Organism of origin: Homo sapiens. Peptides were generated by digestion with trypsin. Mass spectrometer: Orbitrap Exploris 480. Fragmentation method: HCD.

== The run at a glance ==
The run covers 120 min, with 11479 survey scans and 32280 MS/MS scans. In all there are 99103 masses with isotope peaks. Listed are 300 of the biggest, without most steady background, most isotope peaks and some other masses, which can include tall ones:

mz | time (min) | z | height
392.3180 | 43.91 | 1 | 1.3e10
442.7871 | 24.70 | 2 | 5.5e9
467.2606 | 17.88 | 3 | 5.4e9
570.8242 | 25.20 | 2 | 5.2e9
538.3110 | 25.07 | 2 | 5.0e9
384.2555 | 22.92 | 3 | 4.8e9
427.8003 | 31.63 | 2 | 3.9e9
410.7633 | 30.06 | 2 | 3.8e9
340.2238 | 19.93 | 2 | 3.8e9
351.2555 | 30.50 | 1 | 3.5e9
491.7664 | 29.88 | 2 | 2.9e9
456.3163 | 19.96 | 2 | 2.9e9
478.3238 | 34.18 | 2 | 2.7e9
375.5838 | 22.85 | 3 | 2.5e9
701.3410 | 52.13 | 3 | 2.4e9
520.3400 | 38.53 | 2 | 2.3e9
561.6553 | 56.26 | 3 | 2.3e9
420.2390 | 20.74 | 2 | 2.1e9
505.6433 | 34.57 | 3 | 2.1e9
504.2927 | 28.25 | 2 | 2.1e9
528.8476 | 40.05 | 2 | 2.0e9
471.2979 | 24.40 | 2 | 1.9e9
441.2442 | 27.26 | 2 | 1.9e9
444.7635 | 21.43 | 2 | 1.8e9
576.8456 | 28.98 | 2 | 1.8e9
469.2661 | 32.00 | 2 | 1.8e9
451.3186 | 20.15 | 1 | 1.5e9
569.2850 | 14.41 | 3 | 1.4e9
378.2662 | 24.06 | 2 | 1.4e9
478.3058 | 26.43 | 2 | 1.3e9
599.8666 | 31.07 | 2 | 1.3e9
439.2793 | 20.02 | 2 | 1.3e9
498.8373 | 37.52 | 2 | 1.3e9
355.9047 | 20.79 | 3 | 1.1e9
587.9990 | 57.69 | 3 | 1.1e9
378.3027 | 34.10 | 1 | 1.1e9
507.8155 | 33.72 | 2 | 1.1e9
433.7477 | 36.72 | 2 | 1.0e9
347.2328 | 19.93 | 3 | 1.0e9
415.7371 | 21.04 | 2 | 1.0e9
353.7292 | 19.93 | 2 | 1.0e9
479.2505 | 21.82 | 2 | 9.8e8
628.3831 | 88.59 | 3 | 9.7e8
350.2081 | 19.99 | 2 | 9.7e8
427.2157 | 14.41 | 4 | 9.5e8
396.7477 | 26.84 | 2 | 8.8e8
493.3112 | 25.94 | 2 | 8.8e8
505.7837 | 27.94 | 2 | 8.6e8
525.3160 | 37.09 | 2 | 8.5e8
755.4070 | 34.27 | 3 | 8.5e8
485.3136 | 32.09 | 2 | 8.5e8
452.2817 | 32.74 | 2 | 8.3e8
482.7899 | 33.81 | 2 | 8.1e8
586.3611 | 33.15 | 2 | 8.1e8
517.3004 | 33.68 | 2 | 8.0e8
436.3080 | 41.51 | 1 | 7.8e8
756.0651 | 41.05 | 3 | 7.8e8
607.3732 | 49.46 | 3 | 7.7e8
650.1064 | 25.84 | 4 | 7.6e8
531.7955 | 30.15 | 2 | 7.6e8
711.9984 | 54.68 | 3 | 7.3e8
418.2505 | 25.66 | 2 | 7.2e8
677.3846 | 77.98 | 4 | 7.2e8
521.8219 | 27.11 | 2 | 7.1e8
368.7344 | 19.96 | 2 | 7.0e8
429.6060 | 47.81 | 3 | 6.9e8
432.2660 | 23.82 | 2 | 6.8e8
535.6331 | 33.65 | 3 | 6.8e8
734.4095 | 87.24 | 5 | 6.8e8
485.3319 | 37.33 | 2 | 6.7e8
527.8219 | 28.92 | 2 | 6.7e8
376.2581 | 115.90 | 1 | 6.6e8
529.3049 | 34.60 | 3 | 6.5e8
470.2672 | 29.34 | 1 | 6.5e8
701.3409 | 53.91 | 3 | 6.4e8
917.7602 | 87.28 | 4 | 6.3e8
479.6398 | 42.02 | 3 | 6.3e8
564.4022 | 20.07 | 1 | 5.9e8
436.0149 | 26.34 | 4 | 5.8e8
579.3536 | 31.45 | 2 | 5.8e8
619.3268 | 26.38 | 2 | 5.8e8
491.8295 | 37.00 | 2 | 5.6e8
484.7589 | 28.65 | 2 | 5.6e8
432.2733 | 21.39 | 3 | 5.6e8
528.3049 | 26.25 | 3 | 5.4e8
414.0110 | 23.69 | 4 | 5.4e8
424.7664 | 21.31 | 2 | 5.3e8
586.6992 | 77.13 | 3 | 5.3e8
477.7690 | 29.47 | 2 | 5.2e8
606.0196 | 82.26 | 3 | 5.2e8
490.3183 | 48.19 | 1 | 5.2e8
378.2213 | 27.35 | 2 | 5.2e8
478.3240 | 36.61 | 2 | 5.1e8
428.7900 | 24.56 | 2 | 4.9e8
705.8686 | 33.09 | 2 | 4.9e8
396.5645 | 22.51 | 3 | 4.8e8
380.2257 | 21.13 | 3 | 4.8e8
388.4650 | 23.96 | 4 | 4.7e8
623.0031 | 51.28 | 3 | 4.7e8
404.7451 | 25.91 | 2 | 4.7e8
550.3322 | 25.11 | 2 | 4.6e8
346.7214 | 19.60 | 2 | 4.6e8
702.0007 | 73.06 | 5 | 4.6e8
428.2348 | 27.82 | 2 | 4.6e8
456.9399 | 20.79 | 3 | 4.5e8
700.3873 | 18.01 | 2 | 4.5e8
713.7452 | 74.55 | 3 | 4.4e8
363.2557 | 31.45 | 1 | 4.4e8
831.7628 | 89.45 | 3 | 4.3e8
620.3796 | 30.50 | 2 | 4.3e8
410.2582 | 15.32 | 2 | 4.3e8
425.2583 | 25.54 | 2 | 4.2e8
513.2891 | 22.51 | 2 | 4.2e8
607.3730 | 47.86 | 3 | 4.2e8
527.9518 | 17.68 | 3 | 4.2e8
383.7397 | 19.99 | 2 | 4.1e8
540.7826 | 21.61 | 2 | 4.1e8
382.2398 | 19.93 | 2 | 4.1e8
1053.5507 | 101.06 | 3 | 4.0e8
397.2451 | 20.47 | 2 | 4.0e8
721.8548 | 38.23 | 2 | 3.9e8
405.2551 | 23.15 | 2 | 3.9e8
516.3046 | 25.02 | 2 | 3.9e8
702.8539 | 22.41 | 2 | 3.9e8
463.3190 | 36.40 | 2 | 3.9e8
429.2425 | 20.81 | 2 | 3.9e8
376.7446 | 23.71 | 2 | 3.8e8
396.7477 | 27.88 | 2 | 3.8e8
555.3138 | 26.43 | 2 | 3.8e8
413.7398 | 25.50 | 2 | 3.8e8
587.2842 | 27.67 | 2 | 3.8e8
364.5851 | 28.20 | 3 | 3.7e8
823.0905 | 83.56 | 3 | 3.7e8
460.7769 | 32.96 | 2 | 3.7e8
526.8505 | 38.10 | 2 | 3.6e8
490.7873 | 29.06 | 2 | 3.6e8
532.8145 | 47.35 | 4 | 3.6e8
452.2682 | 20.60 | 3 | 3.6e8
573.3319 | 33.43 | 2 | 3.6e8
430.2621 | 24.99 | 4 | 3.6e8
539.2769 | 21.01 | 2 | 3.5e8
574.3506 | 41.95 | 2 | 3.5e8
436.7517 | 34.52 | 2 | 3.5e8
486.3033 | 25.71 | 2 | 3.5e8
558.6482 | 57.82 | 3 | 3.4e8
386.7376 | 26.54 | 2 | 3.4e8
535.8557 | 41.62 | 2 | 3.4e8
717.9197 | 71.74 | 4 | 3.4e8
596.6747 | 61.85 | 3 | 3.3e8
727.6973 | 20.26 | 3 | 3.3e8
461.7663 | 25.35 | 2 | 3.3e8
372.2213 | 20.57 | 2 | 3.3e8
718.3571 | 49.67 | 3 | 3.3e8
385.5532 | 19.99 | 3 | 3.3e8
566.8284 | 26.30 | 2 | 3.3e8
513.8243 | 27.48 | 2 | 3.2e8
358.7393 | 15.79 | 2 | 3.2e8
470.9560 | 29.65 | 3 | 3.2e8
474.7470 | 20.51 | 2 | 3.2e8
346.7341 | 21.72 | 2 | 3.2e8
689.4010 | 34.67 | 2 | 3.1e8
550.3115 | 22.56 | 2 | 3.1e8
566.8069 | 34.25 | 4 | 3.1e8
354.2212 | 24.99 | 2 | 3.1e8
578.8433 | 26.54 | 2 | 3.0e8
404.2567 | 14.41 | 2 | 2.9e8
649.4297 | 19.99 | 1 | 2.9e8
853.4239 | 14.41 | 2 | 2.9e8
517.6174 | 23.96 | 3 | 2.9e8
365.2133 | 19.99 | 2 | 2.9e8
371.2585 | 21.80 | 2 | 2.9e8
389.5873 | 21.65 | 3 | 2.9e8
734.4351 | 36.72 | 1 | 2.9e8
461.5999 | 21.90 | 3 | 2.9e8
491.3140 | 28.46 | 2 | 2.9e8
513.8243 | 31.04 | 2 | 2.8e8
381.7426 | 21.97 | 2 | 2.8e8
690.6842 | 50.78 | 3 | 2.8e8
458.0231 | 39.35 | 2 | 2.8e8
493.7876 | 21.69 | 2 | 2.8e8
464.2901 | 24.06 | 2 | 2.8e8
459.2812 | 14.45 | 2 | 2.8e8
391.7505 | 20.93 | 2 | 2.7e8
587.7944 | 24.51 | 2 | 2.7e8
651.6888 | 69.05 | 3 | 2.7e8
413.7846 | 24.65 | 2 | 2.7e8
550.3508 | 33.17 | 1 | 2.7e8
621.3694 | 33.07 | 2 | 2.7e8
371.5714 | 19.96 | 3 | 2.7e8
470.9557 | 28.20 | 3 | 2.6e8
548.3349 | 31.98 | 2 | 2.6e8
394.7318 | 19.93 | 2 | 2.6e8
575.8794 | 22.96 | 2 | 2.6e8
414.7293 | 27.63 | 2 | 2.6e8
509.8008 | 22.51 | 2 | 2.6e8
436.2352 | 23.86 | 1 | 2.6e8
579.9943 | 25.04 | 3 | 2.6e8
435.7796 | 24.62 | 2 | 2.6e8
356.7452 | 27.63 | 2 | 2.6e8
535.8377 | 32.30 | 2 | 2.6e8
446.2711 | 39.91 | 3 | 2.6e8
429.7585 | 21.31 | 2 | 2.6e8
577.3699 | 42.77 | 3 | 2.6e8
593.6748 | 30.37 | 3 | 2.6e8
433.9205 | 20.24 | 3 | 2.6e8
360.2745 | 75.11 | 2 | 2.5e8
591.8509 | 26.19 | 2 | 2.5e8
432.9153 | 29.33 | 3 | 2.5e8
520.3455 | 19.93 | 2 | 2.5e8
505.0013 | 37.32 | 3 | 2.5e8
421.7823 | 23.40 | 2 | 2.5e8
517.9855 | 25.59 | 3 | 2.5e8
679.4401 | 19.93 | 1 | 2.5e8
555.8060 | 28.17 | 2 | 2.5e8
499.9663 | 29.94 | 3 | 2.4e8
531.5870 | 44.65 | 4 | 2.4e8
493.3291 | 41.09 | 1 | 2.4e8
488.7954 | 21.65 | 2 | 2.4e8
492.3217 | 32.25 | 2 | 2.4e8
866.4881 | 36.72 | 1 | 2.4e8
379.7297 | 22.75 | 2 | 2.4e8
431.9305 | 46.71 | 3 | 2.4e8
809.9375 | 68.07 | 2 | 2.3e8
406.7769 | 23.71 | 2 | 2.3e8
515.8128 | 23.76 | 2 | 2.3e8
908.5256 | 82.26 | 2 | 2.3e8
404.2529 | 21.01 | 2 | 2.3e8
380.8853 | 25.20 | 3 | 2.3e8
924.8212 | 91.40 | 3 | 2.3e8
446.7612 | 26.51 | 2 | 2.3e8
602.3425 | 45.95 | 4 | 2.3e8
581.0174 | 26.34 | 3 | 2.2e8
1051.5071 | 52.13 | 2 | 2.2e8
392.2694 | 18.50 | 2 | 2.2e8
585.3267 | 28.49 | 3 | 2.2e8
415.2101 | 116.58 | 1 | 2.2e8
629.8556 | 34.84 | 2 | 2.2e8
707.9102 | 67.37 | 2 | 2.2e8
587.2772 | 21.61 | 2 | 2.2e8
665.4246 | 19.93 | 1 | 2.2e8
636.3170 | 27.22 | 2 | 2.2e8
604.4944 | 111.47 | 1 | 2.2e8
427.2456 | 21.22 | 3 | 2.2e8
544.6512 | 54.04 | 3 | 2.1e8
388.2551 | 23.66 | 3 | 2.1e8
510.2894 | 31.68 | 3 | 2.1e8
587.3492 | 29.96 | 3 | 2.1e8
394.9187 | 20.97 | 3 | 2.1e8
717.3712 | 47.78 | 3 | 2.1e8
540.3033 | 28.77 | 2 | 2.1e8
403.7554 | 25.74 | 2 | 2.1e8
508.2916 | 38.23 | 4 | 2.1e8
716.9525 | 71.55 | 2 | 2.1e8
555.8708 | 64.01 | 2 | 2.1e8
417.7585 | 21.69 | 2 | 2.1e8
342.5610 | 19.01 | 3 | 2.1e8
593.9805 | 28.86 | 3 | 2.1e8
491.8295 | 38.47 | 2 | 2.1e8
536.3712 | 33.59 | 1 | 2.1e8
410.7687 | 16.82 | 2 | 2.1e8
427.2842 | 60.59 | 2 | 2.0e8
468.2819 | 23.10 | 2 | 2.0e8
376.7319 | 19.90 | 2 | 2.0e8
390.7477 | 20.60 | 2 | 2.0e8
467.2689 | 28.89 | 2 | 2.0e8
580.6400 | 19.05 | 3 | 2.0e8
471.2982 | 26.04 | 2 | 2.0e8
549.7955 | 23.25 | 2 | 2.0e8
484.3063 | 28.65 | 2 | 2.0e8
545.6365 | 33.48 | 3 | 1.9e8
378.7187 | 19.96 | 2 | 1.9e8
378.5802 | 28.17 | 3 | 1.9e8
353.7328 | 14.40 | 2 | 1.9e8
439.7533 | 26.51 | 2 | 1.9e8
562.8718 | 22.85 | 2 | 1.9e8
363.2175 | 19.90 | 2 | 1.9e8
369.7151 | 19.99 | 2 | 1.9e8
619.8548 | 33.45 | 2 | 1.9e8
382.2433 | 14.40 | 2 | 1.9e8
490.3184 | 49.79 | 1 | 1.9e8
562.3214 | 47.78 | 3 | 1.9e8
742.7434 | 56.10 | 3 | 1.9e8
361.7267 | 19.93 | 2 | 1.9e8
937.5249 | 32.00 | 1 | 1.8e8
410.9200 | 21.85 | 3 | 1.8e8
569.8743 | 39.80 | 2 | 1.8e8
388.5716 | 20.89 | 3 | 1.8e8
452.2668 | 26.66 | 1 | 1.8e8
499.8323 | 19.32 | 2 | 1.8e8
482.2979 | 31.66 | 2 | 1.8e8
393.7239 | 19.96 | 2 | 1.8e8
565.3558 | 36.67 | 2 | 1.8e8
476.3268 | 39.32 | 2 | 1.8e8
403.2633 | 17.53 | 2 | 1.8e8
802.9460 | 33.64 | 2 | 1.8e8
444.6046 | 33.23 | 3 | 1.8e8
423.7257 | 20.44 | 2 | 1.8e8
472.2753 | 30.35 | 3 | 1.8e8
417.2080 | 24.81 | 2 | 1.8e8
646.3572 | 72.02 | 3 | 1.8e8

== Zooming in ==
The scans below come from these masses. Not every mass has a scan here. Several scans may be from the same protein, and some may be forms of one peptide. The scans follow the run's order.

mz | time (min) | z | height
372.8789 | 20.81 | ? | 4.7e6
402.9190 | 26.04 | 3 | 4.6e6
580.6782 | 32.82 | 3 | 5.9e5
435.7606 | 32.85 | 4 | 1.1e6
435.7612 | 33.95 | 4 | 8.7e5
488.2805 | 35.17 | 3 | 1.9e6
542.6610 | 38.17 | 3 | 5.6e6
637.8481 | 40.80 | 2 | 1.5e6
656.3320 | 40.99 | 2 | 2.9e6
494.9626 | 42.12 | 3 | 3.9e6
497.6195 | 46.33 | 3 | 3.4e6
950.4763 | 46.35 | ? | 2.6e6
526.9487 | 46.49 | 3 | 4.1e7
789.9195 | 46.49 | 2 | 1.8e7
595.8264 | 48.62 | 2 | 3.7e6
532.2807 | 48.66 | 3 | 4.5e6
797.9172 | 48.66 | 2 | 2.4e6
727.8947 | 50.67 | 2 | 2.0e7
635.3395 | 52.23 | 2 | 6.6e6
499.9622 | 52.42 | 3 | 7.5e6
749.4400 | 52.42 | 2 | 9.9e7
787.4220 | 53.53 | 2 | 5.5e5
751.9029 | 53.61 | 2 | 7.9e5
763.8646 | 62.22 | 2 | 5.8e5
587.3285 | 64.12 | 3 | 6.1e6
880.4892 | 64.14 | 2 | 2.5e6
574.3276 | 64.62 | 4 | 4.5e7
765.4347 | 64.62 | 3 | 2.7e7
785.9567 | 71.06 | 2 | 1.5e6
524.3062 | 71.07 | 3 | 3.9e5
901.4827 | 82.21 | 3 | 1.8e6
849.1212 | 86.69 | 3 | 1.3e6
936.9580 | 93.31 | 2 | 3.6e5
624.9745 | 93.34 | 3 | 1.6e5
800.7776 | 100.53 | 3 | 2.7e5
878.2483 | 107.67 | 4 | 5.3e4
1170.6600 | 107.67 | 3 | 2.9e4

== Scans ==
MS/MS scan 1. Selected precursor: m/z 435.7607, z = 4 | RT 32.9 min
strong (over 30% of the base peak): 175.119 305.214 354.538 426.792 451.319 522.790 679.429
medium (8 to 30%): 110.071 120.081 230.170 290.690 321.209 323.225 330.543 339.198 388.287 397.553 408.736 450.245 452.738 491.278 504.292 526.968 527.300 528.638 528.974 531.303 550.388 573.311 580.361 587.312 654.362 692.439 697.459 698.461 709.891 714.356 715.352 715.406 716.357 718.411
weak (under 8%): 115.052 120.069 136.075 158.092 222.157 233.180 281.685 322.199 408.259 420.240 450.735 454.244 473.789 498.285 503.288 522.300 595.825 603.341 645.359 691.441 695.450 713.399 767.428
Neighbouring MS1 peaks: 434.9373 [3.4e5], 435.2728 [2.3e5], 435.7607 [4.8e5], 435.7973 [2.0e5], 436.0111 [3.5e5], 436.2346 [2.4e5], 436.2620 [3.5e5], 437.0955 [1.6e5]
Annotated peaks: 451.319 y1 +K(tmtpro), 550.388 y2 +V, 679.429 y3 +E, 281.685 b2++ +(tmtpro)-TR, 339.198 b3++ +D, 473.789 b5++ +RL, 531.303 b6++ +D, 354.538 b6+++, 595.825 b7++ +E, 397.553 b7+++, 645.359 b8++ +V, 408.736 b4-NH3++, 522.300 b6-H2O++, 522.790 b6-NH3++, 587.312 b7-NH3++, 305.214 cleaved tag
Peptide: (tmtpro)-TRDRLDEVK(tmtpro), probability 99%

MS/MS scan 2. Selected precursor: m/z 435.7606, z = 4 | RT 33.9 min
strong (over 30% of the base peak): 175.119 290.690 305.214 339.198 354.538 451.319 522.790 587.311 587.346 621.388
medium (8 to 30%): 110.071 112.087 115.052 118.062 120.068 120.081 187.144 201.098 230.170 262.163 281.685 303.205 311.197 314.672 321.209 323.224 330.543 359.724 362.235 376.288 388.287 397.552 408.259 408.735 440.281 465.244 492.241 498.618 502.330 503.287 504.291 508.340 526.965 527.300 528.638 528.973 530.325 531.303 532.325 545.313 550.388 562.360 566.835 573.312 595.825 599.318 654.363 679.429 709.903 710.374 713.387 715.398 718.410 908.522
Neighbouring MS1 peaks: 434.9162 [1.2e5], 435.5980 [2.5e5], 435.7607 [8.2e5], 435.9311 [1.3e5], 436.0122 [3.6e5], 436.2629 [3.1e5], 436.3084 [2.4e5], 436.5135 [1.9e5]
The same precursor as scan 1. Recurring here: that scan's b3++, b6++, b6+++, b7++, b7+++, y1, y2 and y3.
Annotated peaks: 451.319 y1 +K(tmtpro), 550.388 y2 +V, 679.429 y3 +E, 532.325 y6++ +RLD, 562.360 b2 +(tmtpro)-TR, 281.685 b2++, 339.198 b3++ +D, 531.303 b6++ +RLD, 354.538 b6+++, 595.825 b7++ +E, 397.552 b7+++, 408.735 b4-NH3++, 522.790 b6-NH3++, 587.311 b7-NH3++, 112.087 immonium R-NH3, 305.214 cleaved tag
Peptide: (tmtpro)-TRDRLDEVK(tmtpro), probability 95%

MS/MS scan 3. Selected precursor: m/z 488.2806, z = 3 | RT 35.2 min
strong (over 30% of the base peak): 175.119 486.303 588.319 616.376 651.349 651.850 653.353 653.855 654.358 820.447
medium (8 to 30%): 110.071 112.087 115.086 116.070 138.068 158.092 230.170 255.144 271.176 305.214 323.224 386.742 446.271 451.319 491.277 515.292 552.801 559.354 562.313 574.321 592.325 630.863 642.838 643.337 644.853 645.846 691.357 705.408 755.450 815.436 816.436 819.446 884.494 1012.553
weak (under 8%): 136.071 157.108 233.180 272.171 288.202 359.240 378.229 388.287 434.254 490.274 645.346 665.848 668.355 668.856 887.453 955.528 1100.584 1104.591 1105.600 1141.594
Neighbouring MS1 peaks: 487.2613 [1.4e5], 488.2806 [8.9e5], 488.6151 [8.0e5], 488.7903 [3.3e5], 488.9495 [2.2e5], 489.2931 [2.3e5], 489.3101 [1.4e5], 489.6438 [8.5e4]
Annotated peaks: 175.119 y1 +R, 288.202 y2 +I, 359.240 y3 +A, 446.271 y4 +S, 559.354 y5 +L, 616.376 y6 +G, 386.742 y7++ +R, 515.292 y10++ +GAE, 434.254 b1 +(tmtpro)-E, 491.277 b2 +G, 562.313 b3 +A, 691.357 b4 +E, 1104.591 b8, 552.801 b8++, 588.319 b9++ +A, 157.108 y1-H2O, 158.092 y1-NH3, 271.176 y2-NH3, 755.450 y7-NH3, 378.229 y7-NH3++, 884.494 y8-NH3, 955.528 y9-NH3, 1012.553 y10-NH3, 887.453 b6-NH3, 112.087 immonium R-NH3, 305.214 cleaved tag, 1105.600 b8 isotope
Peptide: (tmtpro)-EGAERGLSAIR, probability 99%

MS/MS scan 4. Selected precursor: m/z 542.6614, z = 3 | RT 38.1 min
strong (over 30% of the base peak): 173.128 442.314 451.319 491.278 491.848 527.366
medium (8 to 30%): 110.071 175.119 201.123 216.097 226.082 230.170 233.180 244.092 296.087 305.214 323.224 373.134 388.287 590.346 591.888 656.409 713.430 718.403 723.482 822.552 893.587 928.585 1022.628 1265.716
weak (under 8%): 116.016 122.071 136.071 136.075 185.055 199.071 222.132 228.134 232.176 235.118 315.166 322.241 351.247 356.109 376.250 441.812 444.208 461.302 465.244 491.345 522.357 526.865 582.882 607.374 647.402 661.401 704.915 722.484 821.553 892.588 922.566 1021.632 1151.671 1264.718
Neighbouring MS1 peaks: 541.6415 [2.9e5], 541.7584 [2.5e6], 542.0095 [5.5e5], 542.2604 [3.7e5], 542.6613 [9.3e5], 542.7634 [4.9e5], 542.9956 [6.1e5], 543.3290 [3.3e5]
Annotated peaks: 451.319 y1 +K(tmtpro), 442.314 y2++ +K(tmtpro), 491.848 y3++ +V, 527.366 y4++ +A, 591.888 y5++ +E, 656.409 y6++ +E, 713.430 y7++ +N, 201.123 b2 +SL, 315.166 b3 +N, 444.208 b4 +E, 582.882 y5-H2O++, 647.402 y6-H2O++, 704.915 y7-NH3++, 173.128 a2, 216.097 int NE-CO, 226.082 int NE-H2O, 228.134 int LN, 244.092 int NE, 373.134 int NEE, 305.214 cleaved tag
Peptide: SLNEEAVK(tmtpro)K(tmtpro), probability 99%

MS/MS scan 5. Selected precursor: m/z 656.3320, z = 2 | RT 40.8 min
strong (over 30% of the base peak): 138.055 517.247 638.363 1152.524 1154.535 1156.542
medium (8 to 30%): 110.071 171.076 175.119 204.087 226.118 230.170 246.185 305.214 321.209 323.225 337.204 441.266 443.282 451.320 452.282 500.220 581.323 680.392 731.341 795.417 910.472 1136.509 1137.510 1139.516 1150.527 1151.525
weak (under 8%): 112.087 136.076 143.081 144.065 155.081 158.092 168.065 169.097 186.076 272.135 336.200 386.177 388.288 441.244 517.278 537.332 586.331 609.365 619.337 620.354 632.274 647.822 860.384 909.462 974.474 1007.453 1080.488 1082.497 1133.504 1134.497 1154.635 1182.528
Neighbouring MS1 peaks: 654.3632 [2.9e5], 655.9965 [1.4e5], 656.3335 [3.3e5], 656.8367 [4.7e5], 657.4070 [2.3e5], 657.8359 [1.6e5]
Annotated peaks: 175.119 y1 +R, 517.247 y4 +NNN, 632.274 y5 +D, 731.341 y6 +V, 860.384 y7 +Q(deam), 452.282 b1 +(tmtpro)-F, 581.323 b2 +Q(deam), 680.392 b3 +V, 795.417 b4 +D, 909.462 b5 +N, 158.092 y1-NH3, 272.135 y2-NH3, 386.177 y3-NH3, 500.220 y4-NH3, 647.822 precursor-NH3++, 112.087 immonium R-NH3, 305.214 cleaved tag
Peptide: (tmtpro)-FQ(deam)VDNNNR, probability 99%

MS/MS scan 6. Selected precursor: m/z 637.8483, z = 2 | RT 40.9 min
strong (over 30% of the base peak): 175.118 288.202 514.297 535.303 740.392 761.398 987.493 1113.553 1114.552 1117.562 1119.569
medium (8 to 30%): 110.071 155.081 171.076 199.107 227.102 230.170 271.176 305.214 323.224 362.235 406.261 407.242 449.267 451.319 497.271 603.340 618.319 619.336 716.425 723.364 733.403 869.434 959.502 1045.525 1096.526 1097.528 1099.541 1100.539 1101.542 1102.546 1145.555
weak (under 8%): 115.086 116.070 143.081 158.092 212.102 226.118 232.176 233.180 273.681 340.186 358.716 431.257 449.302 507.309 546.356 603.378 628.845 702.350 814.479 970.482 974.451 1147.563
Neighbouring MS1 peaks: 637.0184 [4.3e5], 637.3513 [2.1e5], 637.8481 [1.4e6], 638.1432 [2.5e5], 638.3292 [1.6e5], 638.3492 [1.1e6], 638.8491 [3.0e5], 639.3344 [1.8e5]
Annotated peaks: 175.118 y1 +R, 288.202 y2 +L, 514.297 y4 +PE, 740.392 y6 +PE, 869.434 y7 +E, 406.261 b1 +(tmtpro)-T, 535.303 b2 +E, 761.398 b4 +PE, 987.493 b6 +PE, 158.092 y1-NH3, 271.176 y2-NH3, 497.271 y4-NH3, 723.364 y6-NH3, 507.309 a2, 733.403 a4, 959.502 a6, 628.845 precursor-H2O++, 199.107 int EP-CO, 227.102 int EP, 340.186 int PEL, 305.214 cleaved tag
Peptide: (tmtpro)-TEPEPELR, probability 98%

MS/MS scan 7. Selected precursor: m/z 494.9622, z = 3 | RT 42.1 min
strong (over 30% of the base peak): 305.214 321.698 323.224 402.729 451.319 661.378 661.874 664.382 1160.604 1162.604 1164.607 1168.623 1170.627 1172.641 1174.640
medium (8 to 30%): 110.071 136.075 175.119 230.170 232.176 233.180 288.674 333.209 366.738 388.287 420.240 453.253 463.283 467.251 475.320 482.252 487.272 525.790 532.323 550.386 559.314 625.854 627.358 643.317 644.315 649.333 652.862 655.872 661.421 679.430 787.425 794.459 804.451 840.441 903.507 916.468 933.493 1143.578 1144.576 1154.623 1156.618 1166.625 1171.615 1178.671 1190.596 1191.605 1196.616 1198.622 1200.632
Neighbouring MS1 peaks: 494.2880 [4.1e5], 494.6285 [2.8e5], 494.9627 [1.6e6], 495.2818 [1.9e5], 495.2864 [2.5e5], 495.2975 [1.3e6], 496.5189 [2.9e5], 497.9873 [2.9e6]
Relative to scan 2, the neutral mass is about 257.15 Da lighter. Recurring here: scan 2's y1, y2, y3 and y6++. Shifted by that mass, divided by the ion's charge: scan 2's b6++ to 402.729 (b4++ here), b7++ to 467.251 (b5++ here).
Annotated peaks: 451.319 y1 +K(tmtpro), 550.386 y2 +V, 679.430 y3 +E, 794.459 y4 +D, 532.323 y6++ +RL, 420.240 b1 +(tmtpro)-D, 288.674 b2++ +R, 804.451 b4 +LD, 402.729 b4++, 933.493 b5 +E, 467.251 b5++, 661.421 y3-H2O, 559.314 b2-NH3, 787.425 b4-NH3, 916.468 b5-NH3, 305.214 cleaved tag
Peptide: (tmtpro)-DRLDEVK(tmtpro), probability 99%

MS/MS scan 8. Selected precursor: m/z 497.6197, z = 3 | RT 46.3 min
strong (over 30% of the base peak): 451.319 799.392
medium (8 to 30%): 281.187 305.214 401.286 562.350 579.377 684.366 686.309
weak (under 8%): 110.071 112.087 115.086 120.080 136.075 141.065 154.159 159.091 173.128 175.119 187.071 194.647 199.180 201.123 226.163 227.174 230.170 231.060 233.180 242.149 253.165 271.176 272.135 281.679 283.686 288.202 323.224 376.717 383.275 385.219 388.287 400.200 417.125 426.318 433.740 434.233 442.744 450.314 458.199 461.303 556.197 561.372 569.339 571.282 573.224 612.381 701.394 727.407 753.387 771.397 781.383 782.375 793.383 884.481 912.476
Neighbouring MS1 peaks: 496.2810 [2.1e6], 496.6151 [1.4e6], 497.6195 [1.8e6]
Annotated peaks: 451.319 y1 +K(tmtpro), 226.163 y1++, 579.377 y2 +Q, 227.174 b2 +LL, 383.275 b3 +R, 569.339 b5 +DA, 684.366 b6 +D, 799.392 b7 +D, 400.200 b7++, 912.476 b8 +L, 562.350 y2-NH3, 281.679 y2-NH3++, 781.383 b7-H2O, 199.180 a2, 771.397 a7, 884.481 a8, 187.071 int DA, 231.060 int DD, 242.149 int LQ, 272.135 int RD, 385.219 int LRD, 417.125 int DADD, 458.199 int RDAD, 112.087 immonium R-NH3, 305.214 cleaved tag
Peptide: LLRDADDLQK(tmtpro), probability 99%

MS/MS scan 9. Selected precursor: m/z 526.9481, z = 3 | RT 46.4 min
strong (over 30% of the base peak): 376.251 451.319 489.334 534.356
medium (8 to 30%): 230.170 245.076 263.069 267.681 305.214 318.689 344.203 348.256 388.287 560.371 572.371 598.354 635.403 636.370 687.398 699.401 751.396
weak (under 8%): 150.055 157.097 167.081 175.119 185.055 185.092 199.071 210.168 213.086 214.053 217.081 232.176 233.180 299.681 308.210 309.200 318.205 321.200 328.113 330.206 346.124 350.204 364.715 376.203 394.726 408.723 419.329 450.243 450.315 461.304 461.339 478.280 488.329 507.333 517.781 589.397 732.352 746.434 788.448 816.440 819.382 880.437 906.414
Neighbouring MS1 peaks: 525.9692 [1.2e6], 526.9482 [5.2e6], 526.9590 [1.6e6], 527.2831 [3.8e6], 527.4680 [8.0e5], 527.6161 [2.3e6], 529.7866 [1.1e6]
Annotated peaks: 451.319 y1 +K(tmtpro), 598.354 y2 +M(ox), 299.681 y2++, 699.401 y3 +T, 350.204 y3++, 376.251 b1 +(tmtpro)-A, 489.334 b2 +L, 636.370 b3 +M(ox), 751.396 b4 +D, 880.437 b5 +E, 534.356 y2-CH4SO, 267.681 y2-CH4SO++, 635.403 y3-CH4SO, 318.205 y3-CH4SO++, 572.371 b3-CH4SO, 687.398 b4-CH4SO, 816.440 b5-CH4SO, 348.256 a1, 461.339 a2, 217.081 int DE-CO, 245.076 int DE, 263.069 int M(ox)D, 328.113 int DET-H2O, 346.124 int DET, 305.214 cleaved tag
Peptide: (tmtpro)-ALM(ox)DETM(ox)K(tmtpro), probability 99%

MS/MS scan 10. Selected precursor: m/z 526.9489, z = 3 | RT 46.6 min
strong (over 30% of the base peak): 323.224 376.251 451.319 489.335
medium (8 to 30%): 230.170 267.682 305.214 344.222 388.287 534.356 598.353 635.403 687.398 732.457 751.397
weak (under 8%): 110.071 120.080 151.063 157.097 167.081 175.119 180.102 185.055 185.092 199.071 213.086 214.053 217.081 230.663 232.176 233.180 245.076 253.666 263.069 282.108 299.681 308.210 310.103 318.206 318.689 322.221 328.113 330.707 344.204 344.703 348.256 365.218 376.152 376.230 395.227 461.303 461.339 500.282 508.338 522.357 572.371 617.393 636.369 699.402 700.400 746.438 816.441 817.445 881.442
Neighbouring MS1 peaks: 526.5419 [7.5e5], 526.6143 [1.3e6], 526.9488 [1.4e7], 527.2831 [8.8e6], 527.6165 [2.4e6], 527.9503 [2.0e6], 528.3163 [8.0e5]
Same precursor as scan 9 and at about the same time. The peaks in common include scan 9's b1, b2, b3, b4, y1, y2, y2++ and y3.
Annotated peaks: 451.319 y1 +K(tmtpro), 598.353 y2 +M(ox), 299.681 y2++, 699.402 y3 +T, 376.251 b1 +(tmtpro)-A, 489.335 b2 +L, 636.369 b3 +M(ox), 751.397 b4 +D, 534.356 y2-CH4SO, 267.682 y2-CH4SO++, 635.403 y3-CH4SO, 572.371 b3-CH4SO, 687.398 b4-CH4SO, 816.441 b5-CH4SO, 348.256 a1, 461.339 a2, 376.152 int LM(ox)D, 305.214 cleaved tag
Peptide: (tmtpro)-ALM(ox)DETM(ox)K(tmtpro), probability 99%

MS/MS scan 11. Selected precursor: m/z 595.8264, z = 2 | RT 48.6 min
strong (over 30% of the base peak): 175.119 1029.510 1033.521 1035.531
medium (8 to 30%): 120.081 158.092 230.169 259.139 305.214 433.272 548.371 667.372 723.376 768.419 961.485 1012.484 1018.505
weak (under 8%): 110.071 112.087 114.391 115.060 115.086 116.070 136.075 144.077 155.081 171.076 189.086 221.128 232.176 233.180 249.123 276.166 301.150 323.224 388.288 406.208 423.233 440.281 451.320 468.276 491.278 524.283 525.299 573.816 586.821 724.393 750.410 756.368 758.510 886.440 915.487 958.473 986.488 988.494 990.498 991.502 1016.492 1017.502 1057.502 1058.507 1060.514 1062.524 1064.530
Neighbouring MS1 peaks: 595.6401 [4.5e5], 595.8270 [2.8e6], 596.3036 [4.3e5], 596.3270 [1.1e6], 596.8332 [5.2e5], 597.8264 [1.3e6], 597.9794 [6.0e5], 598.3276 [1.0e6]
Annotated peaks: 175.119 y1 +R, 276.166 y2 +T, 423.233 y3 +F, 524.283 y4 +T, 723.376 y7 +GAA, 468.276 b1 +(tmtpro)-Y, 525.299 b2 +G, 667.372 b4 +AA, 768.419 b5 +T, 915.487 b6 +F, 158.092 y1-NH3, 259.139 y2-NH3, 406.208 y3-NH3, 750.410 b5-H2O, 440.281 a1, 586.821 precursor-H2O++, 301.150 int GAAT, 112.087 immonium R-NH3, 120.081 immonium F, 136.075 immonium Y, 305.214 cleaved tag
Peptide: (tmtpro)-YGAATFTR, probability 99%

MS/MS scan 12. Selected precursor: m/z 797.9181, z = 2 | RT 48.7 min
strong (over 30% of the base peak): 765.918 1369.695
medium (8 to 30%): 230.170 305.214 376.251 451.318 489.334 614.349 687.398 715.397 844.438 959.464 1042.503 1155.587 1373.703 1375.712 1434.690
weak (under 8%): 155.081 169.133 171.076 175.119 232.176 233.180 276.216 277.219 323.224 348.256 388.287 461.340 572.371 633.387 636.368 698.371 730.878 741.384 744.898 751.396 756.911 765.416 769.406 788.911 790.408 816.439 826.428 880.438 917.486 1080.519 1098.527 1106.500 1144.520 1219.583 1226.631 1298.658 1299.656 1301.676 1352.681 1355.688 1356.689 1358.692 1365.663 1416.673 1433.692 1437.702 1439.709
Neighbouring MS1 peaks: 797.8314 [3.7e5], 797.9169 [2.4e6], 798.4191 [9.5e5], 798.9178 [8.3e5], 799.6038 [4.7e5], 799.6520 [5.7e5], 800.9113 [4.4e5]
Against scan 10, this peptide measures about 16.00 Da heavier. Recurring here: scan 10's b1, b2, b3, b4 and y1. Moved by the same mass: that scan's y2 to 614.349, y3 to 715.397.
Annotated peaks: 451.318 y1 +K(tmtpro), 614.349 y2 +M(diox), 715.397 y3 +T, 844.438 y4 +E, 959.464 y5 +D, 1106.500 y6 +M(ox), 1219.583 y7 +L, 376.251 b1 +(tmtpro)-A, 489.334 b2 +L, 636.368 b3 +M(ox), 751.396 b4 +D, 880.438 b5 +E, 1144.520 b7 +TM(diox), 698.371 y3-NH3, 826.428 y4-H2O, 1042.503 y6-CH4SO, 1155.587 y7-CH4SO, 572.371 b3-CH4SO, 687.398 b4-CH4SO, 816.439 b5-CH4SO, 917.486 b6-CH4SO, 1080.519 b7-CH4SO, 348.256 a1, 461.340 a2, 765.918 precursor-CH4SO++, 788.911 precursor-H2O++, 305.214 cleaved tag
Peptide: (tmtpro)-ALM(ox)DETM(diox)K(tmtpro), probability 90%

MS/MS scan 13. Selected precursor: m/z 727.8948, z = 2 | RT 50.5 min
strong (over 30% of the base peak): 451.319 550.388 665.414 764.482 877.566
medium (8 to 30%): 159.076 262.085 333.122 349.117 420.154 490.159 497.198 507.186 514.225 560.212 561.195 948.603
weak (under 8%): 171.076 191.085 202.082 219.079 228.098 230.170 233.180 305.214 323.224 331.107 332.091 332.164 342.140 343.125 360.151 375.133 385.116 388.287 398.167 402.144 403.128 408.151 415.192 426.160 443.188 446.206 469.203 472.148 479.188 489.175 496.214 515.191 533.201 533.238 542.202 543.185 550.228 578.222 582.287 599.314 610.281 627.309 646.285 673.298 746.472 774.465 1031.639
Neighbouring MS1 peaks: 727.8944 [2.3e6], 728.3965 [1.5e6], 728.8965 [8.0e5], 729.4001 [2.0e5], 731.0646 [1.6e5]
Annotated peaks: 451.319 y1 +K(tmtpro), 550.388 y2 +V, 665.414 y3 +D, 764.482 y4 +V, 877.566 y5 +I, 948.603 y6 +A, 159.076 b2 +SA, 360.151 b4 +SN, 507.186 b5 +M(ox), 578.222 b6 +A, 746.472 y4-H2O, 1031.639 y7-CH4SO, 228.098 b3-H2O, 342.140 b4-H2O, 343.125 b4-NH3, 443.188 b5-CH4SO, 489.175 b5-H2O, 490.159 b5-NH3, 514.225 b6-CH4SO, 560.212 b6-H2O, 561.195 b6-NH3, 627.309 b7-CH4SO, 673.298 b7-H2O, 479.188 a5, 550.228 a6, 191.085 int M(ox)A-CO, 202.082 int SN, 219.079 int M(ox)A, 262.085 int NM(ox), 331.107 int SNM(ox)-H2O, 332.164 int M(ox)AI, 333.122 int NM(ox)A, 349.117 int SNM(ox), 420.154 int ASNM(ox), 446.206 int NM(ox)AI, 305.214 cleaved tag
Peptide: SASNM(ox)AIVDVK(tmtpro), probability 99%

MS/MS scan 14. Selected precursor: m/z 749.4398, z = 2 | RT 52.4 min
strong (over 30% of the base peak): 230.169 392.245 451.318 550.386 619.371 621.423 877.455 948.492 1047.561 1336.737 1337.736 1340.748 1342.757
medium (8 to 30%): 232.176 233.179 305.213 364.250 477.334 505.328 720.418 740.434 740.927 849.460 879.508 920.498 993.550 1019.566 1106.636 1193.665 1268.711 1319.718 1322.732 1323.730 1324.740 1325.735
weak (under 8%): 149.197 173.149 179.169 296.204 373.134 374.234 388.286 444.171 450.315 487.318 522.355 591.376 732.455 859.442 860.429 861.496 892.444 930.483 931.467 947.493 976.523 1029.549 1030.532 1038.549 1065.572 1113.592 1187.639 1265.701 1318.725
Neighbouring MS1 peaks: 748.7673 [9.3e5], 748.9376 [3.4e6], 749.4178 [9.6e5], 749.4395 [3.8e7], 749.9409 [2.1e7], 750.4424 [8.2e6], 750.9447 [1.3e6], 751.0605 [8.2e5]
Annotated peaks: 451.318 y1 +K(tmtpro), 550.386 y2 +V, 621.423 y3 +A, 879.508 y5 +EE, 993.550 y6 +N, 1106.636 y7 +L, 392.245 b1 +(tmtpro)-S, 505.328 b2 +L, 619.371 b3 +N, 877.455 b5 +EE, 948.492 b6 +A, 1047.561 b7 +V, 732.455 y4-H2O, 861.496 y5-H2O, 976.523 y6-NH3, 487.318 b2-H2O, 859.442 b5-H2O, 860.429 b5-NH3, 930.483 b6-H2O, 931.467 b6-NH3, 1029.549 b7-H2O, 1030.532 b7-NH3, 364.250 a1, 477.334 a2, 591.376 a3, 849.460 a5, 920.498 a6, 1019.566 a7, 740.434 precursor-H2O++, 740.927 precursor-NH3++, 373.134 int NEE, 444.171 int NEEA, 305.213 cleaved tag
Peptide: (tmtpro)-SLNEEAVK(tmtpro), probability 99%

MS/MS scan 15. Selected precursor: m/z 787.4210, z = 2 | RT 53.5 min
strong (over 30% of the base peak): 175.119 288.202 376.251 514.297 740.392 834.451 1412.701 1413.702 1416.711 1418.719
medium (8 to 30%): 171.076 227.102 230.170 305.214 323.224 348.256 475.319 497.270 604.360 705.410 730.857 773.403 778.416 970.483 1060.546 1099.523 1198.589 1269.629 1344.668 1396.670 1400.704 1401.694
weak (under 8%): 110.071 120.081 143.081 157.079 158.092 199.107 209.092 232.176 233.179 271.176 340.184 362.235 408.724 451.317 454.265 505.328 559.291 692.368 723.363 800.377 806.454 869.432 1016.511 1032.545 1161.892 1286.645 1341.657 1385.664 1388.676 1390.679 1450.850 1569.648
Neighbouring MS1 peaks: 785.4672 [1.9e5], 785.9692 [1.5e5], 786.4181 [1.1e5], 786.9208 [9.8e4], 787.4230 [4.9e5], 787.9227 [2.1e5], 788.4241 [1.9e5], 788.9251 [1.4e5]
Against scan 6, the neutral mass is about 299.15 Da heavier. Recurring here: that scan's y1, y2, y4, y6 and y7. Shifted by that mass: scan 6's b1 to 705.410 (b4 here), b2 to 834.451 (b5 here), b4 to 1060.546 (b7 here), b6 to 1286.645 (b9 here).
Annotated peaks: 175.119 y1 +R, 288.202 y2 +L, 514.297 y4 +PE, 740.392 y6 +PE, 869.432 y7 +E, 970.483 y8 +T, 1099.523 y9 +E, 1198.589 y10 +V, 376.251 b1 +(tmtpro)-A, 475.319 b2 +V, 604.360 b3 +E, 705.410 b4 +T, 834.451 b5 +E, 1060.546 b7 +PE, 1286.645 b9 +PE, 158.092 y1-NH3, 271.176 y2-NH3, 497.270 y4-NH3, 723.363 y6-NH3, 348.256 a1, 806.454 a5, 1032.545 a7, 778.416 precursor-H2O++, 199.107 int EP-CO, 209.092 int EP-H2O, 227.102 int EP, 340.184 int PEL, 305.214 cleaved tag
Peptide: (tmtpro)-AVETEPEPELR, probability 99%

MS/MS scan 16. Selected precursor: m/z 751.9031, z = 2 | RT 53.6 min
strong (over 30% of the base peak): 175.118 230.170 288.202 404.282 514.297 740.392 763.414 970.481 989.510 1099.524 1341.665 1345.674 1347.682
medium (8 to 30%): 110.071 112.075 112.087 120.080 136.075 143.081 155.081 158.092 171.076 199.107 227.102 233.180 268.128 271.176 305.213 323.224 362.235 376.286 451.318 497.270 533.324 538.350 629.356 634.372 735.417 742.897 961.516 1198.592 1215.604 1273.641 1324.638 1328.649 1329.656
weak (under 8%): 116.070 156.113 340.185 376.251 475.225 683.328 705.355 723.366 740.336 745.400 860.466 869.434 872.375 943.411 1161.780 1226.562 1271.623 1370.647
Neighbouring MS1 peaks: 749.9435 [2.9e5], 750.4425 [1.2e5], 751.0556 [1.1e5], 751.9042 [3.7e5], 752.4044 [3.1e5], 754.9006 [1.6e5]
Relative to scan 15, the neutral mass is about 71.04 Da lighter. The peaks in common include that scan's y1, y2, y4, y6, y7, y8 and y9. Moved by the same mass: that scan's b2 to 404.282 (b1 here), b3 to 533.324 (b2 here), b4 to 634.372 (b3 here), b5 to 763.414 (b4 here), b7 to 989.510 (b6 here).
Annotated peaks: 175.118 y1 +R, 288.202 y2 +L, 514.297 y4 +PE, 740.392 y6 +PE, 869.434 y7 +E, 970.481 y8 +T, 1099.524 y9 +E, 404.282 b1 +(tmtpro)-V, 533.324 b2 +E, 634.372 b3 +T, 763.414 b4 +E, 860.466 b5 +P, 989.510 b6 +E, 1215.604 b8 +PE, 158.092 y1-NH3, 271.176 y2-NH3, 497.270 y4-NH3, 723.366 y6-NH3, 745.400 b4-H2O, 376.286 a1, 735.417 a4, 961.516 a6, 742.897 precursor-H2O++, 199.107 int EP-CO, 227.102 int EP, 340.185 int PEL, 112.087 immonium R-NH3, 305.213 cleaved tag
Peptide: (tmtpro)-VETEPEPELR, probability 99%

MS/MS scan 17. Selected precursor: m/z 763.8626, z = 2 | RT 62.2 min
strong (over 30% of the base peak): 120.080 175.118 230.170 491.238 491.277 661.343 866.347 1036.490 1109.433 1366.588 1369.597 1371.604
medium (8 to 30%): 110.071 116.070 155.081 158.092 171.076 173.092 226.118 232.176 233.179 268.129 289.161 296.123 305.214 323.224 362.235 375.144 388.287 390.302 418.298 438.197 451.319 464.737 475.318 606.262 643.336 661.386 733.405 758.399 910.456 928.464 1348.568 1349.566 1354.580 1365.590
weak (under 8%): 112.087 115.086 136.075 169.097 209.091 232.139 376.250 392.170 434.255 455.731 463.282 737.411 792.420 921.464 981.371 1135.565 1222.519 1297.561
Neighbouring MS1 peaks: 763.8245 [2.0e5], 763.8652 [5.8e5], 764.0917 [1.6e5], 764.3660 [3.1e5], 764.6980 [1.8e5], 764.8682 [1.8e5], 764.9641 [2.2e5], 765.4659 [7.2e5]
Annotated peaks: 175.118 y1 +R, 232.139 y2 +G, 392.170 y3 +C(cam), 491.238 y4 +V, 606.262 y5 +D, 866.347 y7 +ME, 981.371 y8 +D, 1109.433 y10 +GA, 418.298 b1 +(tmtpro)-L, 475.318 b2 +G, 661.386 b4 +AD, 792.420 b5 +M, 921.464 b6 +E, 1036.490 b7 +D, 1135.565 b8 +V, 158.092 y1-NH3, 375.144 y3-NH3, 390.302 a1, 112.087 immonium R-NH3, 305.214 cleaved tag
Peptide: (tmtpro)-LGADMEDVC(cam)GR, probability 99%

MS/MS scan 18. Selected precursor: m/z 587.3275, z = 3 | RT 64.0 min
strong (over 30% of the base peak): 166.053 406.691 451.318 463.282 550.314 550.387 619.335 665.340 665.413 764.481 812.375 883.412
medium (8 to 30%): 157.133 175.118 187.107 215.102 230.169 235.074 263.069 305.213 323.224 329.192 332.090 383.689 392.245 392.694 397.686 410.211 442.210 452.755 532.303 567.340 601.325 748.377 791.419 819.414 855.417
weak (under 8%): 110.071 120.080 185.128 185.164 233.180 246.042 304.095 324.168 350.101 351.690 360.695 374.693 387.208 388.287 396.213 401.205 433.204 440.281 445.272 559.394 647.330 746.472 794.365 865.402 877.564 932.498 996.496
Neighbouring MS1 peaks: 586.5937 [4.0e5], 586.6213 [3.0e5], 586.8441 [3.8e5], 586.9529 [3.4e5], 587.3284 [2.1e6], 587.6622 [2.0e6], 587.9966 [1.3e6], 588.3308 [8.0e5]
Compared with scan 13, this peptide measures about 305.19 Da heavier. The peaks in common include scan 13's y1, y2, y3, y4 and y5. Moved by the same mass: scan 13's b4 to 665.340, b5 to 812.375, b6 to 883.412.
Annotated peaks: 451.318 y1 +K(tmtpro), 550.387 y2 +V, 665.413 y3 +D, 764.481 y4 +V, 877.564 y5 +I, 392.245 b1 +(tmtpro)-S, 463.282 b2 +A, 550.314 b3 +S, 665.340 b4 +N(deam), 812.375 b5 +M(ox), 883.412 b6 +A, 996.496 b7 +I, 746.472 y4-H2O, 445.272 b2-H2O, 532.303 b3-H2O, 647.330 b4-H2O, 748.377 b5-CH4SO, 794.365 b5-H2O, 819.414 b6-CH4SO, 865.402 b6-H2O, 932.498 b7-CH4SO, 855.417 a6, 157.133 int AI-CO, 185.128 int AI, 187.107 int VD-CO, 215.102 int VD, 235.074 int N(deam)M(ox)-CO, 263.069 int N(deam)M(ox), 332.090 int SN(deam)M(ox)-H2O, 350.101 int SN(deam)M(ox), 305.213 cleaved tag
Peptide: (tmtpro)-SASN(deam)M(ox)AIVDVK(tmtpro), probability 99%

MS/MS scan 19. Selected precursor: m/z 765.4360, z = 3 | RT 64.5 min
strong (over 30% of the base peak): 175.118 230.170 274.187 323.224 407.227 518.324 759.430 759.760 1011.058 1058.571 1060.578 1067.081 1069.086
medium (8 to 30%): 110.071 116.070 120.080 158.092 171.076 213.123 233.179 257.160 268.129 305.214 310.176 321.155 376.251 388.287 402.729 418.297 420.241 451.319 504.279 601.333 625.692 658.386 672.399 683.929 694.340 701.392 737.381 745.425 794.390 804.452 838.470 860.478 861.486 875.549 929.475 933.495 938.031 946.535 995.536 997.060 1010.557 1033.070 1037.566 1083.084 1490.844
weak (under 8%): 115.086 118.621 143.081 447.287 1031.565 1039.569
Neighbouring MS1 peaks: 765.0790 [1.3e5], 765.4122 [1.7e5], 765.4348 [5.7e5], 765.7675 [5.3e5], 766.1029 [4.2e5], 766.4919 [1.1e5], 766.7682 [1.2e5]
Against scan 7, this peptide measures about 811.42 Da heavier. The peaks in common include that scan's b1, b4, b4++ and b5. Moved by the same mass, divided by the ion's charge: scan 7's y3 to 1490.844 (y10 here), y6++ to 938.031 (y13++ here).
Annotated peaks: 175.118 y1 +R, 274.187 y2 +V, 701.392 y6, 1490.844 y10, 938.031 y13++ +RLD, 625.692 y13+++, 420.241 b1 +(tmtpro)-D, 804.452 b4 +RLD, 402.729 b4++, 933.495 b5 +E, 861.486 b9++, 946.535 b11++ +VA, 1011.058 b12++ +E, 158.092 y1-NH3, 257.160 y2-NH3, 672.399 b3-NH3, 759.430 precursor-H2O+++, 759.760 precursor-NH3+++, 305.214 cleaved tag
Peptide: (tmtpro)-DRLDEVK(tmtpro)EQVAEVR, probability 99%

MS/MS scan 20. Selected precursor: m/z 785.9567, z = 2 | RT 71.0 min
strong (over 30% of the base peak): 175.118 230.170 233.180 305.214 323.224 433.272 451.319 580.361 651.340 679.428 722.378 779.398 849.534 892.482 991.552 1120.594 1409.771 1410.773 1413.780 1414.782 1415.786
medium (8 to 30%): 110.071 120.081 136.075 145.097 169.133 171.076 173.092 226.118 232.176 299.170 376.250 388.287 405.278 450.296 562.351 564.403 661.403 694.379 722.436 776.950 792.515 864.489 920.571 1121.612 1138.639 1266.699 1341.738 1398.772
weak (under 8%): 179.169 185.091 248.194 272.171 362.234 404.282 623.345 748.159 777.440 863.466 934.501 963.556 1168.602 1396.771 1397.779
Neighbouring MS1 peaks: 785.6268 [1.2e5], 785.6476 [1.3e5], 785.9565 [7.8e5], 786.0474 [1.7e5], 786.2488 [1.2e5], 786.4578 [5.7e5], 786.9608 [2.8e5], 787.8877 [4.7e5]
Annotated peaks: 451.319 y1 +K(tmtpro), 580.361 y2 +E, 679.428 y3 +V, 792.515 y4 +L, 849.534 y5 +G, 920.571 y6 +A, 1138.639 y7 +W(diox), 433.272 b1 +(tmtpro)-Q, 651.340 b2 +W(diox), 722.378 b3 +A, 779.398 b4 +G, 892.482 b5 +L, 991.552 b6 +V, 1120.594 b7 +E, 562.351 y2-H2O, 1121.612 y7-NH3, 405.278 a1, 623.345 a2, 694.379 a3, 864.489 a5, 963.556 a6, 776.950 precursor-H2O++, 777.440 precursor-NH3++, 305.214 cleaved tag
Peptide: (tmtpro)-QW(diox)AGLVEK(tmtpro), probability 90%

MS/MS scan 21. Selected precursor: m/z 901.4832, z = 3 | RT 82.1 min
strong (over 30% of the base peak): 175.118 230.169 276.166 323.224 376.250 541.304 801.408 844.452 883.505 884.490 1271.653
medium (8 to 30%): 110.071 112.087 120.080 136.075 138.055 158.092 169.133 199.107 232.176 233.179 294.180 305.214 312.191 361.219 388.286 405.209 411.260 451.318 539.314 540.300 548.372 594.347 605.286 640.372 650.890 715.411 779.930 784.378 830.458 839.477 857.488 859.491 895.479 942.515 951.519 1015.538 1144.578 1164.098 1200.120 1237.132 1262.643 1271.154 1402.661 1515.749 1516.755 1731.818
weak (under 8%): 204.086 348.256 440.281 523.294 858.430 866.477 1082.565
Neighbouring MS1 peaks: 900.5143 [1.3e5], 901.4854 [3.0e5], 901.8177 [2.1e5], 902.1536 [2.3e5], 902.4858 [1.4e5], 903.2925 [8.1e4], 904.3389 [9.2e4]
Annotated peaks: 175.118 y1 +R, 276.166 y2 +T, 405.209 y3 +E, 605.286 y5 +AE, 801.408 y7 +PV, 1015.538 y9 +LT, 1144.578 y10 +Q(deam), 1402.661 y12 +EE, 1515.749 y13 +L, 1731.818 y15 +SE, 1082.565 y16++ +K(tmtpro), 1164.098 y17++ +Y, 376.250 b1 +(tmtpro)-A, 539.314 b2 +Y, 594.347 b5++ +K(tmtpro)SE, 650.890 b6++ +L, 715.411 b7++ +E, 779.930 b8++ +E, 844.452 b9++ +Q(deam), 951.519 b11++ +LT, 158.092 y1-NH3, 784.378 y7-NH3, 942.515 b11-H2O++, 348.256 a1, 895.479 precursor-H2O+++, 199.107 int TP, 294.180 int LTP-H2O, 312.191 int LTP, 411.260 int LTPV, 112.087 immonium R-NH3, 136.075 immonium Y, 305.214 cleaved tag, 1516.755 y13 isotope
Peptide: (tmtpro)-AYK(tmtpro)SELEEQ(deam)LTPVAEETR, probability 99%

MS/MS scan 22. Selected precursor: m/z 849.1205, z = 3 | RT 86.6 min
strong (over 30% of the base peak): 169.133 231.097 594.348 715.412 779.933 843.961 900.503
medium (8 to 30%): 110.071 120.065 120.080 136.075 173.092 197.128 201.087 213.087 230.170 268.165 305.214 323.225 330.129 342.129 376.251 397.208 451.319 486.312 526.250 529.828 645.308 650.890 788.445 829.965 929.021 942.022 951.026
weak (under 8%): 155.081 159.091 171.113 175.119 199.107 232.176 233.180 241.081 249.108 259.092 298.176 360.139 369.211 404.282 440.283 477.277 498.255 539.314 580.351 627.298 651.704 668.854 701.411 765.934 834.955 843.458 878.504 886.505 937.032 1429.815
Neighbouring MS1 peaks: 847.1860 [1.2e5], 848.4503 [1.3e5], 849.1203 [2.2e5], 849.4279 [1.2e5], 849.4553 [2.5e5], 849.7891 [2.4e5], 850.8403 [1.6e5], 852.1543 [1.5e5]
Against scan 21, this peptide measures about 157.09 Da lighter. The peaks in common include scan 21's b1, b2, b5++, b6++, b7++ and b8++.
Annotated peaks: 120.065 y1 +T, 249.108 y2 +E, 645.308 y6, 376.251 b1 +(tmtpro)-A, 539.314 b2 +Y, 486.312 b3++ +K(tmtpro), 529.828 b4++ +S, 594.348 b5++ +E, 650.890 b6++ +L, 1429.815 b7 +E, 715.412 b7++, 779.933 b8++ +E, 843.961 b9++ +Q, 900.503 b10++ +L, 951.026 b11++ +T, 231.097 y2-H2O, 360.139 y3-H2O, 627.298 y6-H2O, 834.955 b9-H2O++, 942.022 b11-H2O++, 169.133 int PV-CO, 171.113 int VA, 173.092 int AE-CO, 197.128 int PV, 199.107 int TP, 201.087 int AE, 241.081 int EE-H2O, 259.092 int EE, 268.165 int PVA, 298.176 int TPV, 330.129 int AEE, 369.211 int TPVA, 397.208 int PVAE, 526.250 int PVAEE, 136.075 immonium Y, 305.214 cleaved tag
Peptide: (tmtpro)-AYK(tmtpro)SELEEQLTPVAEET, probability 99%

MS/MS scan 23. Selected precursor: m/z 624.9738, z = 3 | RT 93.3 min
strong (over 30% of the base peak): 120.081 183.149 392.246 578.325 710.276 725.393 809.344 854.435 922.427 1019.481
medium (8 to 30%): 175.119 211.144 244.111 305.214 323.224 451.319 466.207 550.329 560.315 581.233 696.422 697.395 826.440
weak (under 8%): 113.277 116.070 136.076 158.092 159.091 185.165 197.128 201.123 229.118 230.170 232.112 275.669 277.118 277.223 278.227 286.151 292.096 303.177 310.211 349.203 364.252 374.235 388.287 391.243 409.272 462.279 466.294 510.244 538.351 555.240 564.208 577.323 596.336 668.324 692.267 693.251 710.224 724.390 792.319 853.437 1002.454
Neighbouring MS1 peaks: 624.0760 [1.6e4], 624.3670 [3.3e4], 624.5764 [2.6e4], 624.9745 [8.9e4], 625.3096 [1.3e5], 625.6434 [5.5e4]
Annotated peaks: 175.119 y1 +R, 303.177 y2 +Q, 466.207 y3 +M(diox), 581.233 y4 +D, 710.276 y5 +E, 809.344 y6 +V, 922.427 y7 +L, 1019.481 y8 +P, 510.244 y8++, 392.246 b1 +(tmtpro)-S, 578.325 b2 +W, 725.393 b3 +F, 854.435 b4 +E, 158.092 y1-NH3, 286.151 y2-NH3, 564.208 y4-NH3, 692.267 y5-H2O, 693.251 y5-NH3, 792.319 y6-NH3, 1002.454 y8-NH3, 560.315 b2-H2O, 364.252 a1, 550.329 a2, 697.395 a3, 826.440 a4, 183.149 int PL-CO, 201.123 int VE-CO, 211.144 int PL, 229.118 int VE, 277.118 int FE, 292.096 int M(diox)Q, 310.211 int PLV, 120.081 immonium F, 159.091 immonium W, 305.214 cleaved tag
Peptide: (tmtpro)-SWFEPLVEDM(diox)QR, probability 90%

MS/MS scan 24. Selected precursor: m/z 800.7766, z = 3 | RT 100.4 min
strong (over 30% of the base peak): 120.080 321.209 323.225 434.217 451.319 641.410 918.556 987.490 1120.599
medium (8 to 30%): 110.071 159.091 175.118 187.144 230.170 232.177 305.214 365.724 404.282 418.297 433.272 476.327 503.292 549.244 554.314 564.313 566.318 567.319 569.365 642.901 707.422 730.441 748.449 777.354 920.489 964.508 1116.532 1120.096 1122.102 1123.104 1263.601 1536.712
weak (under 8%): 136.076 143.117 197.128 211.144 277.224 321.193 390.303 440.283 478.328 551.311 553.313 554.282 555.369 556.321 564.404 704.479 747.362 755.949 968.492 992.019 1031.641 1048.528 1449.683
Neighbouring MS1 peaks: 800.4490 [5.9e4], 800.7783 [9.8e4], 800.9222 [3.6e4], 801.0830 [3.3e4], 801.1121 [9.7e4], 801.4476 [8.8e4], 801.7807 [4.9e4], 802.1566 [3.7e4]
Annotated peaks: nothing assigned
Peptide: no confident match

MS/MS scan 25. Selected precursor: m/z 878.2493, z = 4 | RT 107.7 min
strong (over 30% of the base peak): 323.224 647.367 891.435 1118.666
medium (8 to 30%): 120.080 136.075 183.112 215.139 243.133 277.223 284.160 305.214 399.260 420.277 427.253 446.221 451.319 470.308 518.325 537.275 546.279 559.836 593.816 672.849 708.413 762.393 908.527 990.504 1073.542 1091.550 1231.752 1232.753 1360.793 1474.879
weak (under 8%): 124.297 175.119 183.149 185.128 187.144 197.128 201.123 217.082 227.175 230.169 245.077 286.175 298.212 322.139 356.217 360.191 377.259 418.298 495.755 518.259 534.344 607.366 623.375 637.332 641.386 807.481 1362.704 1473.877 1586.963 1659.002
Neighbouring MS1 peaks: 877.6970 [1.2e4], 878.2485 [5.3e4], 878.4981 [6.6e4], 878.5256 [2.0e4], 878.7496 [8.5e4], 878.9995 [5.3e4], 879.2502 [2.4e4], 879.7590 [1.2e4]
Annotated peaks: 175.119 y1 +R, 470.308 y4 +PVV, 607.366 y5 +H, 708.413 y6 +T, 807.481 y7 +V, 908.527 y8 +T, 1118.666 y10 +PL, 559.836 y10++, 1231.752 y11 +I, 1360.793 y12 +E, 1473.877 y13 +L, 1586.963 y14 +L, 518.325 b3 +(tmtpro)-GGV, 647.367 b4 +E, 762.393 b5 +D, 891.435 b6 +E, 990.504 b7 +V, 1091.550 b8 +T, 1362.704 b11 +LSA, 1073.542 b8-H2O, 183.112 int VT-H2O, 185.128 int IA, 187.144 int TL-CO, 197.128 int PV, 201.123 int VT, 215.139 int TL, 217.082 int ED-CO, 227.175 int LL, 243.133 int LE, 245.077 int ED, 286.175 int TIA, 298.212 int IAL, 322.139 int SAY, 356.217 int LLE, 399.260 int ITIA, 427.253 int ALLE, 136.075 immonium Y, 305.214 cleaved tag, 1232.753 y11 isotope, 1474.879 y13 isotope
Peptide: (tmtpro)-GGVEDEVTLSAYITIALLEIPLTVTHPVVR, probability 99%

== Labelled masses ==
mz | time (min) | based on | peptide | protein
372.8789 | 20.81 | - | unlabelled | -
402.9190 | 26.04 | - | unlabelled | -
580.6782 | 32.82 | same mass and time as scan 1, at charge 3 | (tmtpro)-TRDRLDEVK(tmtpro) | APOE
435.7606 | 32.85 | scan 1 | (tmtpro)-TRDRLDEVK(tmtpro) | APOE
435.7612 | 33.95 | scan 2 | (tmtpro)-TRDRLDEVK(tmtpro) | APOE
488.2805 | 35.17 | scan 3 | (tmtpro)-EGAERGLSAIR | APOE
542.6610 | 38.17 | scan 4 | SLNEEAVK(tmtpro)K(tmtpro) | A2M
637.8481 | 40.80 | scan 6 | (tmtpro)-TEPEPELR | APOE
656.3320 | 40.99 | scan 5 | (tmtpro)-FQ(deam)VDNNNR | A2M
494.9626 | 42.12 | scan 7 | (tmtpro)-DRLDEVK(tmtpro) | APOE
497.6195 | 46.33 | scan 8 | LLRDADDLQK(tmtpro) | APOE
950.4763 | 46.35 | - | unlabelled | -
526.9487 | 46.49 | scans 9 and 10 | (tmtpro)-ALM(ox)DETM(ox)K(tmtpro) | APOE
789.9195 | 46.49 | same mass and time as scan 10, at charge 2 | (tmtpro)-ALM(ox)DETM(ox)K(tmtpro) | APOE
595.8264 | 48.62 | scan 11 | (tmtpro)-YGAATFTR | A2M (or a close relative)
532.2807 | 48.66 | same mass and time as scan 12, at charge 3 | (tmtpro)-ALM(ox)DETM(diox)K(tmtpro) | APOE
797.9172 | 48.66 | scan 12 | (tmtpro)-ALM(ox)DETM(diox)K(tmtpro) | APOE
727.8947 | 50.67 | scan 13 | SASNM(ox)AIVDVK(tmtpro) | A2M
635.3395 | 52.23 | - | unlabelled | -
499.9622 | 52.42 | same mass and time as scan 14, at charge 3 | (tmtpro)-SLNEEAVK(tmtpro) | A2M
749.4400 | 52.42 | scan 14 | (tmtpro)-SLNEEAVK(tmtpro) | A2M
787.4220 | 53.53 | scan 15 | (tmtpro)-AVETEPEPELR | APOE
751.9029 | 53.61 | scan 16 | (tmtpro)-VETEPEPELR | APOE
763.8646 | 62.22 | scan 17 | (tmtpro)-LGADMEDVC(cam)GR | APOE
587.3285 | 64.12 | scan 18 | (tmtpro)-SASN(deam)M(ox)AIVDVK(tmtpro) | A2M
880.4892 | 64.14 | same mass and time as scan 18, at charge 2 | (tmtpro)-SASN(deam)M(ox)AIVDVK(tmtpro) | A2M
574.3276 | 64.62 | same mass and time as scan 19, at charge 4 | (tmtpro)-DRLDEVK(tmtpro)EQVAEVR | APOE
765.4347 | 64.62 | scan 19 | (tmtpro)-DRLDEVK(tmtpro)EQVAEVR | APOE
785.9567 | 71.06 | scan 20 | (tmtpro)-QW(diox)AGLVEK(tmtpro) | APOE
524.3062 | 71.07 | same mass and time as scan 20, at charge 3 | (tmtpro)-QW(diox)AGLVEK(tmtpro) | APOE
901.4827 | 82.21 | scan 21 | (tmtpro)-AYK(tmtpro)SELEEQ(deam)LTPVAEETR | APOE
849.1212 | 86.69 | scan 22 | (tmtpro)-AYK(tmtpro)SELEEQLTPVAEET | APOE
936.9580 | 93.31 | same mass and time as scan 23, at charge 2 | (tmtpro)-SWFEPLVEDM(diox)QR | APOE
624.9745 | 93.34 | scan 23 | (tmtpro)-SWFEPLVEDM(diox)QR | APOE
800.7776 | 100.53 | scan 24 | unlabelled | -
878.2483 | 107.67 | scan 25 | (tmtpro)-GGVEDEVTLSAYITIALLEIPLTVTHPVVR | A2M
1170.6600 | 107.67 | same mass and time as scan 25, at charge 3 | (tmtpro)-GGVEDEVTLSAYITIALLEIPLTVTHPVVR | A2M

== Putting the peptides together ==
- Scans 1, 2, 3, 6, 7, 8, 9, 10, 12, 15, 16, 17, 19, 20, 21, 22 and 23: 14 peptides of Apolipoprotein E (APOE, P02649). These scans cover residues 23-33, 80-87, 91-108, 122-132, 166-175, 186-196, 243-258 and 281-300 of its 317 residues.
- Scans 4, 5, 11, 13, 14, 18 and 25: 6 peptides of Alpha-2-macroglobulin (A2M, P01023). These scans cover residues 1093-1122, 1169-1177, 1264-1271, 1290-1297 and 1374-1384 of its 1474 residues. 1 of the peptides could also come from a close relative.